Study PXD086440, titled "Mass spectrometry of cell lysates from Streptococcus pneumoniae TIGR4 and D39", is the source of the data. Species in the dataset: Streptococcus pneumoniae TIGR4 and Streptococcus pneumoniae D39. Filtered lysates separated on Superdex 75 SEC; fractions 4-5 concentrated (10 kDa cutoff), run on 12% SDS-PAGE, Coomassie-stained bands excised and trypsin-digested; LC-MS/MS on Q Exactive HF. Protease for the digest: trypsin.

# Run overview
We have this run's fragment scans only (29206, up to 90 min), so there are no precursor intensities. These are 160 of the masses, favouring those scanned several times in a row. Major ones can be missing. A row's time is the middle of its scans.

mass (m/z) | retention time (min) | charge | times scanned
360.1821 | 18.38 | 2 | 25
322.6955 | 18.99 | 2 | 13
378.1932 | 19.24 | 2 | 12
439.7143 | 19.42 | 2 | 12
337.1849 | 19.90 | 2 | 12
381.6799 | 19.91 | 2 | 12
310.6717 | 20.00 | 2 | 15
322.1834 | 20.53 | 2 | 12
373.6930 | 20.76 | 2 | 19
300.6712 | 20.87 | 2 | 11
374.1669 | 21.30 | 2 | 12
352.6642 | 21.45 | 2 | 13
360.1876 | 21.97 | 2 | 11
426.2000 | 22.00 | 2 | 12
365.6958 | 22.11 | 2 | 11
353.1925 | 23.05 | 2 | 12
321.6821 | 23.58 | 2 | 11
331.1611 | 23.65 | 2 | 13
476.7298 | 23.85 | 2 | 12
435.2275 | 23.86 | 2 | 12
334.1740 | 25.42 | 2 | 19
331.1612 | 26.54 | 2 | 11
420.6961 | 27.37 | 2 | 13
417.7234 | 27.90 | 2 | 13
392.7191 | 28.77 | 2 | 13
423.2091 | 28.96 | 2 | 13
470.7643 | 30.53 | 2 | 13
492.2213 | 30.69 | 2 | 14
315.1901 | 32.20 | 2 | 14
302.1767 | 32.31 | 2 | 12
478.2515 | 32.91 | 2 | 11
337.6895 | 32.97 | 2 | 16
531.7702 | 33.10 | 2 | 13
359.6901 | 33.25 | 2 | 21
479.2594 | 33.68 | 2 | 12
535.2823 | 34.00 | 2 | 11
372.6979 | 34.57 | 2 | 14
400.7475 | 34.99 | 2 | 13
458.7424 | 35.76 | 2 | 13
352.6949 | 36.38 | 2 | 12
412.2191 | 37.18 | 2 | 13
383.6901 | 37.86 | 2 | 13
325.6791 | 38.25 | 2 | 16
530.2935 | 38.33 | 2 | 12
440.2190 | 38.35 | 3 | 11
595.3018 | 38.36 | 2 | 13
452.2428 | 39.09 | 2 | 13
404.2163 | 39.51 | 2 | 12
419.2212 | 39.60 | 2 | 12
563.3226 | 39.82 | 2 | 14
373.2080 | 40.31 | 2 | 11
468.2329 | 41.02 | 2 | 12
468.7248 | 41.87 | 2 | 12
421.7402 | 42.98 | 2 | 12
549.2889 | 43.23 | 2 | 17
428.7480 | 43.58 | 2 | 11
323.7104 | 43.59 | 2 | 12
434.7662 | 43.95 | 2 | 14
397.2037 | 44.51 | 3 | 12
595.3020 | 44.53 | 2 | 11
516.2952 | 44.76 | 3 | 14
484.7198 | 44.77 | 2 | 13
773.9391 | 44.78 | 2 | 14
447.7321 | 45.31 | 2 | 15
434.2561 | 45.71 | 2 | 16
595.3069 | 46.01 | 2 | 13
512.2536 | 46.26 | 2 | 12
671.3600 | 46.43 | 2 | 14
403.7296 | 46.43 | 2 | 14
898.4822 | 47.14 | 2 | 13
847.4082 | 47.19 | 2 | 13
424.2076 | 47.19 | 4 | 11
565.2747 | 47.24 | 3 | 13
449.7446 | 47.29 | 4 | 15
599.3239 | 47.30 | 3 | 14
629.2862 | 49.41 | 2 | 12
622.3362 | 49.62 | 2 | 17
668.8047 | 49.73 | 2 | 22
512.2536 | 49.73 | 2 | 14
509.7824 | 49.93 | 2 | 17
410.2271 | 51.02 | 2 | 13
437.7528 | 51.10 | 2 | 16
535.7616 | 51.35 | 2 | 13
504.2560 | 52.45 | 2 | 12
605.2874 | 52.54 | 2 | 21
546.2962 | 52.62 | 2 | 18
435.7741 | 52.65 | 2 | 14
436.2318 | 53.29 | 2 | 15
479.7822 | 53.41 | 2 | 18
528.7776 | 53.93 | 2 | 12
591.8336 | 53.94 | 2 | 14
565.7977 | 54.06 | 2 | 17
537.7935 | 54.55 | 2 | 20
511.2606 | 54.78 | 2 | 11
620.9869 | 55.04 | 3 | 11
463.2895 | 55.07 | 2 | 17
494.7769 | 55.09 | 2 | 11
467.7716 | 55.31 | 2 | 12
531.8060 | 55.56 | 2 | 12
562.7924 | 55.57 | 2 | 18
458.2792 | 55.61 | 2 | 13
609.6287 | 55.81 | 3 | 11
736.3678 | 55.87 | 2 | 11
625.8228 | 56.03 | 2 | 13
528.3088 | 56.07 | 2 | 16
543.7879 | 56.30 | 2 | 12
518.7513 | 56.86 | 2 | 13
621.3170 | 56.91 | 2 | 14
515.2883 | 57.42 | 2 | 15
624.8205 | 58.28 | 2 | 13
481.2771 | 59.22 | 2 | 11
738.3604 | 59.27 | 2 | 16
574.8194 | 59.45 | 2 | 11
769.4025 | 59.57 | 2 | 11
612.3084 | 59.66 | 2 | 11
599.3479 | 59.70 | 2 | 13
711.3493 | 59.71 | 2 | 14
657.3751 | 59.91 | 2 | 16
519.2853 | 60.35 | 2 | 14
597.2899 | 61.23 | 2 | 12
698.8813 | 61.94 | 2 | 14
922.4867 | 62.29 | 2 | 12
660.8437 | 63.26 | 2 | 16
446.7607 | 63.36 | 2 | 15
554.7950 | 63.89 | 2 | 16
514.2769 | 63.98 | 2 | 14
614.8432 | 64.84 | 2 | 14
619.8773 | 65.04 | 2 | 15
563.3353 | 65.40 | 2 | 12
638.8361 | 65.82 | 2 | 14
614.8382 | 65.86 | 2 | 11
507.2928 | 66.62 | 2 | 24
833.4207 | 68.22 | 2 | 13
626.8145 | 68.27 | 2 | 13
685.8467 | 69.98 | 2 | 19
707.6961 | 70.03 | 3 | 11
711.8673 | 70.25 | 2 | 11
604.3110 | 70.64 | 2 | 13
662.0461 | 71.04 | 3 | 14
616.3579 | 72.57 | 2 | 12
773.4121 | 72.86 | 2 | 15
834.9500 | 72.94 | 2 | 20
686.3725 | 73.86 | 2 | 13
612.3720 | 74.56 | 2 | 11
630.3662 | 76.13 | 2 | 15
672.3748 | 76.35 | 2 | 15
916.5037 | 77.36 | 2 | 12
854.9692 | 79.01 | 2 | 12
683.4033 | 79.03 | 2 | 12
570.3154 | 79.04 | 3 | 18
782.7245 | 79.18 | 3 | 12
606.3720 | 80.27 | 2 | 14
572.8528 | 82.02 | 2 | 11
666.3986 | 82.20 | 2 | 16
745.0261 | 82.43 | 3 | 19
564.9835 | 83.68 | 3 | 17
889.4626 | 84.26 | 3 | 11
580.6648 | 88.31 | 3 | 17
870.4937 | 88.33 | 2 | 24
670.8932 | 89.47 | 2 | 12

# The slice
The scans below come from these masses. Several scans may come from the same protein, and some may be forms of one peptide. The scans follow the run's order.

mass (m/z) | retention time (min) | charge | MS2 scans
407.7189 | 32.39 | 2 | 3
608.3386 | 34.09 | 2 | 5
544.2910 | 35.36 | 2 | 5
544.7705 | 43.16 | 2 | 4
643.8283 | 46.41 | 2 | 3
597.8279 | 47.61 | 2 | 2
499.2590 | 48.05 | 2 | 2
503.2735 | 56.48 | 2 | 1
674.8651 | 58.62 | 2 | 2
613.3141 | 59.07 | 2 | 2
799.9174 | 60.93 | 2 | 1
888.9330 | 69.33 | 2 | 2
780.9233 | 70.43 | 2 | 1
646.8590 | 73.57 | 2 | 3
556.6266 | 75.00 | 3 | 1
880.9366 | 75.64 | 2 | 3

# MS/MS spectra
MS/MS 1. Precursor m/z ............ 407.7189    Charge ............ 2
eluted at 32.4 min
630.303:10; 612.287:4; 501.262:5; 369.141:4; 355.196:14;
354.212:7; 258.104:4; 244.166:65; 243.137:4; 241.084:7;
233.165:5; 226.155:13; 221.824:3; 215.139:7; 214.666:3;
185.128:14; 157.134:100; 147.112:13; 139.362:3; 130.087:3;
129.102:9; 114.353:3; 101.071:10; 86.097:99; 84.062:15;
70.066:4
Assignment: ALEEQPK
Confidence in the match: 98%
Identified fragments:
- a2, 157.134
- imm. L/I, 86.097
- y2, 244.166
- b2, 185.128
- y3-NH3, 355.196
- y2-H2O, 226.155
- y1, 147.112
- y5, 630.303
- imm. Q, 101.071
- y1-H2O, 129.102
- y3-H2O, 354.212
- y4, 501.262
- imm. P, 70.066
- y5-H2O, 612.287
- y1-NH3, 130.087

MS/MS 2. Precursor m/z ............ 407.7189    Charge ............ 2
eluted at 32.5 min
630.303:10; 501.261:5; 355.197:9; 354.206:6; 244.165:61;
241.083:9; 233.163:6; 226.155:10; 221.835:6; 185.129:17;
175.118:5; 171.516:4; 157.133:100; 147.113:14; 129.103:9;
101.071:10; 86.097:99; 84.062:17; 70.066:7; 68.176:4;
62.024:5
Same precursor as scan 1 and at about the same time. Shared peaks include that scan's b2, y1, y2, y4 and y5.
Assignment: ALEEQPK
Confidence in the match: 98%
Identified fragments:
- a2, 157.133
- imm. L/I, 86.097
- y2, 244.165
- b2, 185.129
- y1, 147.113
- y5, 630.303
- imm. Q, 101.071
- y2-H2O, 226.155
- y1-H2O, 129.103
- y3-NH3, 355.197
- imm. P, 70.066
- y4, 501.261

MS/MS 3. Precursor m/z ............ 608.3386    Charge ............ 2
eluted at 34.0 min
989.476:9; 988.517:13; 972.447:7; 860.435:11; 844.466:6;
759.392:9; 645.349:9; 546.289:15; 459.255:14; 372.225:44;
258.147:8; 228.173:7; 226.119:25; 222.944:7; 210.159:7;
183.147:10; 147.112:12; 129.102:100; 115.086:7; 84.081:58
Assignment: KVQTNVSSPQK
Confidence in the match: 99%
Identified fragments:
- y1-H2O, 129.102
- imm. K-NH3, 84.081
- y3, 372.225
- PQ internal, 226.119
- y5, 546.289
- y4, 459.255
- y9, 988.517
- y1, 147.112
- y8, 860.435
- y6, 645.349
- y7, 759.392
- y2-NH3, 258.147
- b2-H2O, 210.159
- b2, 228.173
- b8, 844.466

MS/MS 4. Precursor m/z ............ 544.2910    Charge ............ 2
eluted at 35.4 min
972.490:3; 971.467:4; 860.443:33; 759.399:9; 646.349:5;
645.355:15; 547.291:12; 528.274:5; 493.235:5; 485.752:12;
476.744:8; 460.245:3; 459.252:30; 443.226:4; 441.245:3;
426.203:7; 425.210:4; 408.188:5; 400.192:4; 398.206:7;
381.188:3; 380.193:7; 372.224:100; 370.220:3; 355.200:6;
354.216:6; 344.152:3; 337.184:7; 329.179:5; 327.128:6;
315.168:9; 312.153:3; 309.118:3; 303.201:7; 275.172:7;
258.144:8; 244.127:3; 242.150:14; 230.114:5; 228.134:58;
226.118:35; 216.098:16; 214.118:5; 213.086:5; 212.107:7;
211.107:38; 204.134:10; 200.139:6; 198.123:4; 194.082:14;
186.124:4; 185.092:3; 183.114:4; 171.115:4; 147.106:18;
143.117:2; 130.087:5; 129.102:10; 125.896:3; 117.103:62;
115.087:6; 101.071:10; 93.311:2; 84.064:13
Relative to scan 3, this peptide measures about 128.10 Da lighter. The peaks in common include scan 3's y3, y4, y6, y7 and y8.
Assignment: VQTNVSSPQK
Confidence in the match: 99%
Identified fragments:
- y3, 372.224
- b2, 228.134
- b2-NH3, 211.107
- PQ internal, 226.118
- y8, 860.443
- y4, 459.252
- TN internal, 216.098
- y6, 645.355
- y9-H2O^2, 485.752
- imm. Q, 101.071
- y1-H2O, 129.102
- TNV internal, 315.168
- y7, 759.399
- y2-NH3, 258.144
- y2, 275.172
- b4-NH3, 426.203
- y3-NH3, 355.200
- a2, 200.139
- y3-H2O, 354.216
- y1-NH3, 130.087
- QT internal, 230.114
- b3, 329.179
- y5-H2O, 528.274
- NV internal, 214.118
- b4, 443.226
- y9-NH3, 971.467
- b4-H2O, 425.210
- PQ-CO internal, 198.123
- NV-CO internal, 186.124
- SP internal, 185.092
- b3-NH3, 312.153
- y4-H2O, 441.245

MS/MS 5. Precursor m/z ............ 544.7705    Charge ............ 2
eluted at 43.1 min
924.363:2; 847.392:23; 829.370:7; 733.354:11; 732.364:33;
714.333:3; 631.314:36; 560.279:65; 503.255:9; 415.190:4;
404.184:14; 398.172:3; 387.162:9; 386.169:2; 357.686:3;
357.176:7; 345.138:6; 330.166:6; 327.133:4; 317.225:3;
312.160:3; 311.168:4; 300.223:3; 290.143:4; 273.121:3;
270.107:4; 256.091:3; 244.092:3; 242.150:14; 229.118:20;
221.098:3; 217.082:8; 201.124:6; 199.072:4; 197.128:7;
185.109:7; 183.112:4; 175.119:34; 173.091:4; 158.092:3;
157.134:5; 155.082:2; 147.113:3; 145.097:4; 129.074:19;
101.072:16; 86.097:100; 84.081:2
Assignment: GALDTAGVNDR
Confidence in the match: 99%
Identified fragments:
- imm. L/I, 86.097
- y5, 560.279
- y6, 631.314
- y1, 175.119
- y7, 732.364
- y8, 847.392
- LD internal, 229.118
- a2, 101.072
- y3, 404.184
- b3, 242.150
- y4, 503.255
- y3-NH3, 387.162
- DT internal, 217.082
- y8-H2O, 829.370
- b4, 357.176
- DTAG internal, 345.138
- LDT internal, 330.166
- LD-CO internal, 201.124
- y2, 290.143
- y8-H2O^2, 415.190
- TA-CO internal, 145.097
- DT-H2O internal, 199.072
- TA internal, 173.091
- y7-H2O^2, 357.686
- y1-NH3, 158.092
- y2-NH3, 273.121
- GVND internal, 386.169
- TA-H2O internal, 155.082

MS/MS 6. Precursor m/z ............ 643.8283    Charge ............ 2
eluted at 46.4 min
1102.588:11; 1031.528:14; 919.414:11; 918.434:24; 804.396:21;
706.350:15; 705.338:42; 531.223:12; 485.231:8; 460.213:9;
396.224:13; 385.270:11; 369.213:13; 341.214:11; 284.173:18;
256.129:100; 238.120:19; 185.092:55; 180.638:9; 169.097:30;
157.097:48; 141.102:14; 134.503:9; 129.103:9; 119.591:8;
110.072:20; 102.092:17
Assignment: SPALNVGYNSHK
Confidence in the match: 99%
Identified fragments:
- b3, 256.129
- b2, 185.092
- a2, 157.097
- y6, 705.338
- PA internal, 169.097
- y8, 918.434
- y7, 804.396
- imm. H, 110.072
- b3-H2O, 238.120
- y2, 284.173
- PA-CO internal, 141.102
- y9, 1031.528
- b4, 369.213
- PALN internal, 396.224
- y1-H2O, 129.103

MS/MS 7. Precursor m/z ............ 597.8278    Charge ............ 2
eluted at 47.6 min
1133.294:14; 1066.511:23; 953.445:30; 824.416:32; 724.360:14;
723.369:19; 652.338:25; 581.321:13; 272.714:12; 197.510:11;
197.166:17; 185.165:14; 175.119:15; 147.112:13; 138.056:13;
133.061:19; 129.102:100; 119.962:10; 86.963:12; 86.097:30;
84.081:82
Assignment: KLETAATFASR
Confidence in the match: 90%
Identified fragments:
- imm. K-NH3, 84.081
- y8, 824.416
- imm. L/I, 86.097
- y6, 652.338
- y7, 723.369
- y1, 175.119

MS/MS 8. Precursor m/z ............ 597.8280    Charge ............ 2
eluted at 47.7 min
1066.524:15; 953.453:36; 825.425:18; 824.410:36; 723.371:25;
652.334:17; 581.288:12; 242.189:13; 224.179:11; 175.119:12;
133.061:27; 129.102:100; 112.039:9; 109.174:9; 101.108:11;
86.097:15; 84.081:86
The same precursor as scan 7 and at about the same time. Recurring here: scan 7's y1, y6, y7 and y8.
Assignment: KLETAATFASR
Confidence in the match: 99%
Identified fragments:
- imm. K-NH3, 84.081
- y9, 953.453
- y8, 824.410
- y7, 723.371
- y6, 652.334
- y10, 1066.524
- imm. L/I, 86.097
- b2, 242.189
- y1, 175.119
- y5, 581.288
- a1, 101.108
- b2-H2O, 224.179

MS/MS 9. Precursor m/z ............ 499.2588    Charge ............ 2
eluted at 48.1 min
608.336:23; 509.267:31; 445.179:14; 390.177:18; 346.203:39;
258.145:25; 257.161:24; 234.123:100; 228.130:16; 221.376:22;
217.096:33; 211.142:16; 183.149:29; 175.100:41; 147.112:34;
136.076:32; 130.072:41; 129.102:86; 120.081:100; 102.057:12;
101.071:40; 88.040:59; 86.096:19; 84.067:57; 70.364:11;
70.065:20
Assignment: NFQVYAQK
Confidence in the match: 98%
Identified fragments:
- imm. F, 120.081
- a2, 234.123
- y1-H2O, 129.102
- imm. Q, 101.071
- y3, 346.203
- y1, 147.112
- imm. Y, 136.076
- y4, 509.267
- y2-NH3, 258.145
- y2-H2O, 257.161
- y5, 608.336
- b3, 390.177

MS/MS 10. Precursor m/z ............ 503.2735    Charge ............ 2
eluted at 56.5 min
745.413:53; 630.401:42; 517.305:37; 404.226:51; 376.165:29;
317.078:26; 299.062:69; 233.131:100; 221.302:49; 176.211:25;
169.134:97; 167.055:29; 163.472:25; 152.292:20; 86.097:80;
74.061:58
Assignment: M[+15.9949]LDLIQTR
Confidence in the match: 99%
Identified fragments:
- a2, 233.131
- imm. L/I, 86.097
- imm. T, 74.061
- y6, 745.413
- y3, 404.226
- y5, 630.401
- y4, 517.305

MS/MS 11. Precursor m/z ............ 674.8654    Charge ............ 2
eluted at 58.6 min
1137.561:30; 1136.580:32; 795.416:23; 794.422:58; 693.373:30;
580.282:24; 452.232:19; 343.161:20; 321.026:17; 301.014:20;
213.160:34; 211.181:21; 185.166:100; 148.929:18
Assignment: VINDLTIQYNR
Confidence in the match: 99%
Identified fragments:
- a2, 185.166
- y6, 794.422
- b2, 213.160
- y9, 1136.580
- y5, 693.373
- y4, 580.282
- IND internal, 343.161
- y3, 452.232

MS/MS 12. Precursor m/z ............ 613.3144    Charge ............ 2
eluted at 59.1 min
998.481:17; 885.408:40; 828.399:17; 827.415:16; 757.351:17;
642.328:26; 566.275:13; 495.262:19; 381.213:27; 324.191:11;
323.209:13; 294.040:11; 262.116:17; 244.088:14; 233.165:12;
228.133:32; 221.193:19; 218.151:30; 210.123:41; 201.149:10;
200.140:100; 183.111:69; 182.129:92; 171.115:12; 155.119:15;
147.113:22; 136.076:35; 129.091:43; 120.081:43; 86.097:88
Assignment: QVLGADFNYAK
Confidence in the match: 99%
Identified fragments:
- a2, 200.140
- imm. L/I, 86.097
- imm. F, 120.081
- b2-H2O, 210.123
- y8, 885.408
- imm. Y, 136.076
- b2, 228.133
- y2, 218.151
- y3, 381.213
- y5, 642.328
- y1, 147.113
- y4, 495.262
- y9, 998.481
- FN internal, 262.116
- y6, 757.351
- y7, 828.399
- b8-H2O, 827.415
- b3-H2O, 323.209
- LG internal, 171.115
- b3-NH3, 324.191

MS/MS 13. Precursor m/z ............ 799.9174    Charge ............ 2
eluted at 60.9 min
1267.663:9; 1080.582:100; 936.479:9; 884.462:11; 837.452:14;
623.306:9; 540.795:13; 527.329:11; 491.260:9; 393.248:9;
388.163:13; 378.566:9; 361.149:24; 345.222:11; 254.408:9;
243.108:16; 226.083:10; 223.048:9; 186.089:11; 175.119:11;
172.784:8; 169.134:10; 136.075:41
Assignment: QGGYLPVENNPALAR
Confidence in the match: 90%
Identified fragments:
- y10, 1080.582
- imm. Y, 136.075
- b3, 243.108
- y10^2, 540.795
- b4-H2O, 388.163
- y5, 527.329
- y1, 175.119
- y8, 884.462
- b2, 186.089
- b3-NH3, 226.083

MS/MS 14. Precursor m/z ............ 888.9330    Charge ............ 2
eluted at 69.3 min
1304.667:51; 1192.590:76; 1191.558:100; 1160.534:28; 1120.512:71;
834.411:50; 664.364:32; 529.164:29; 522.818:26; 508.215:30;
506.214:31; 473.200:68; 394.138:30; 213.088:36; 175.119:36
Assignment: M[+15.9949]PDLLAGQTPNVFSDR
Confidence in the match: 90%
Identified fragments:
- y11, 1191.558
- b4, 473.200
- y12, 1304.667
- y7, 834.411
- y1, 175.119
- PD internal, 213.088

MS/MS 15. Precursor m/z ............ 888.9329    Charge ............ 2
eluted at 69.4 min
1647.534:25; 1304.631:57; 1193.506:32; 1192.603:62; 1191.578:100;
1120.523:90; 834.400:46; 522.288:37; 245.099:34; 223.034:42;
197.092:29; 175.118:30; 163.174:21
Same precursor as scan 14 and at about the same time. Recurring here: that scan's y1, y7 and y11.
Assignment: M[+15.9949]PDLLAGQTPNVFSDR
Confidence in the match: 90%
Identified fragments:
- y11, 1191.578
- y10, 1120.523
- y7, 834.400
- b5-CH4SO, 522.288
- b2, 245.099
- y1, 175.118

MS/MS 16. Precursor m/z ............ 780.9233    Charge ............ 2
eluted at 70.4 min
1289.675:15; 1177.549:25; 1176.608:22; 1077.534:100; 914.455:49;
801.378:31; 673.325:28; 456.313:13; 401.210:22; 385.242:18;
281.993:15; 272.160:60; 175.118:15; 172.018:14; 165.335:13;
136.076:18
Assignment: TGILVYLQGSQPER
Confidence in the match: 99%
Identified fragments:
- y9, 1077.534
- b3, 272.160
- y8, 914.455
- y7, 801.378
- y6, 673.325
- y3, 401.210
- y10, 1176.608
- imm. Y, 136.076
- b4, 385.242
- y1, 175.118
- y11, 1289.675

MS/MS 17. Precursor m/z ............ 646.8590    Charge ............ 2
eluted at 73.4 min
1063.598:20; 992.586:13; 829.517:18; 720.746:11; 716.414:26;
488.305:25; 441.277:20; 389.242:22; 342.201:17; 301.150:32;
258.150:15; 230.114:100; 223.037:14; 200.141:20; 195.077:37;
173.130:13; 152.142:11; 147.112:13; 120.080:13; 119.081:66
Assignment: TQAYLLDVIEK
Confidence in the match: 99%
Identified fragments:
- b2, 230.114
- b3, 301.150
- y6, 716.414
- y4, 488.305
- y3, 389.242
- y9, 1063.598
- y7, 829.517
- LLD internal, 342.201
- y2-H2O, 258.150
- y1, 147.112
- y8, 992.586

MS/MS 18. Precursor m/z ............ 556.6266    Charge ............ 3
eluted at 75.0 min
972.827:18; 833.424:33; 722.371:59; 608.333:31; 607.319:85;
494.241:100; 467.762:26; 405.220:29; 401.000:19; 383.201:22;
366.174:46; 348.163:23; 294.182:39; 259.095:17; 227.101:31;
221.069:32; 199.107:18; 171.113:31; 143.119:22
Assignment: DLHQIPEIGLEEFK
Confidence in the match: 90%
Identified fragments:
- b4, 494.241
- b5, 607.319
- y6, 722.371
- b3, 366.174
- y2, 294.182
- b7, 833.424
- IG internal, 171.113
- PE internal, 227.101
- y3-H2O, 405.220
- b3-H2O, 348.163
- IG-CO internal, 143.119
- PE-CO internal, 199.107
- EE internal, 259.095

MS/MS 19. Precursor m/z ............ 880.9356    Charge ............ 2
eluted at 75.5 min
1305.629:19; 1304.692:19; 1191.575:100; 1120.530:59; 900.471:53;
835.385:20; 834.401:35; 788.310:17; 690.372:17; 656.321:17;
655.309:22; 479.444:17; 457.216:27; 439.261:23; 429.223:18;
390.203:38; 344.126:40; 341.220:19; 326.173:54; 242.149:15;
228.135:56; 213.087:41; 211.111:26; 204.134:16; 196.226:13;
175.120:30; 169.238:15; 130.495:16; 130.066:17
Relative to scan 15, the neutral mass is about 15.99 Da lighter. Recurring here: that scan's y1, y7, y10 and y11.
Assignment: MPDLLAGQTPNVFSDR
Confidence in the match: 90%
Identified fragments:
- y11, 1191.575
- y10, 1120.530
- PDL internal, 326.173
- b3, 344.126
- y7, 834.401
- y1, 175.120
- b4, 457.216
- LAG internal, 242.149

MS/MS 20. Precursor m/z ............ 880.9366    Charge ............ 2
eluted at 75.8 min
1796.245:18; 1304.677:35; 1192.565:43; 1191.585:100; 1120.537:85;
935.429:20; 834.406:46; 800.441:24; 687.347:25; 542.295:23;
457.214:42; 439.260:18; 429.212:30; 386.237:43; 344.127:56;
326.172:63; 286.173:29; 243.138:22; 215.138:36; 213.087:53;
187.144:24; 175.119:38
The same precursor as scan 19 and at about the same time. Recurring here: that scan's b3, b4, y1, y7, y10 and y11.
Assignment: MPDLLAGQTPNVFSDR
Confidence in the match: 90%
Identified fragments:
- y11, 1191.585
- y10, 1120.537
- PDL internal, 326.172
- b3, 344.127
- PD internal, 213.087
- y7, 834.406
- b4, 457.214
- y1, 175.119
- y12, 1304.677

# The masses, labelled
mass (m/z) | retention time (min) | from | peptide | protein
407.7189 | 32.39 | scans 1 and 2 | ALEEQPK | SPD_1922 (or a close relative)
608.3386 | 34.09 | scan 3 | KVQTNVSSPQK | rpsL
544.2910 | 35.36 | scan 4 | VQTNVSSPQK | rpsL
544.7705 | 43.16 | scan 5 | GALDTAGVNDR | rpsL
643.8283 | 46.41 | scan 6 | SPALNVGYNSHK | rpsL
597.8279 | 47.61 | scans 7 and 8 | KLETAATFASR | Oxidoreductase, Gfo/Idh/MocA family protein (A0A0H2ZN65)
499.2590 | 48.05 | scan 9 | NFQVYAQK | atpG
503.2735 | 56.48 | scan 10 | M[+15.9949]LDLIQTR | SPD_1922 (or a close relative)
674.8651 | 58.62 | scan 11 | VINDLTIQYNR | atpG
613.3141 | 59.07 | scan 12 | QVLGADFNYAK | Oxidoreductase, Gfo/Idh/MocA family protein (A0A0H2ZN65)
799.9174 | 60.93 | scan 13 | QGGYLPVENNPALAR | SPD_1922 (or a close relative)
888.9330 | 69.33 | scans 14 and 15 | M[+15.9949]PDLLAGQTPNVFSDR | Oxidoreductase, Gfo/Idh/MocA family protein (A0A0H2ZN65)
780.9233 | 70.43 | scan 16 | TGILVYLQGSQPER | SPD_1922 (or a close relative)
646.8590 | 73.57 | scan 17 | TQAYLLDVIEK | SPD_1922 (or a close relative)
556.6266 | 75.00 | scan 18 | DLHQIPEIGLEEFK | SPD_1922 (or a close relative)
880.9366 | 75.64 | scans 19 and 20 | MPDLLAGQTPNVFSDR | Oxidoreductase, Gfo/Idh/MocA family protein (A0A0H2ZN65)

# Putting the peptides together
- Scans 1, 2, 10, 13, 16, 17 and 18: 6 peptides of N-acetyldiaminopimelate deacetylase (SPD_1922, Q04I78). These scans cover residues 1-8, 10-34, 49-62, 110-116 and 285-299 of its 376 residues. Each could also come from a close relative.
- Scans 3, 4, 5 and 6: 4 peptides of Small ribosomal subunit protein uS12 (rpsL, Q04MH9). These scans cover residues 21-43 and 113-123 of its 137 residues.
- Scans 7, 8, 12, 14, 15, 19 and 20: 3 peptides of Oxidoreductase, Gfo/Idh/MocA family protein (SPD_1311, A0A0H2ZN65). These scans cover residues 35-45, 139-149 and 154-169 of its 325 residues.
- Scans 9 and 11: 2 peptides of ATP synthase gamma chain (atpG, Q04HT8). These scans cover residues 42-49 and 261-271 of its 292 residues.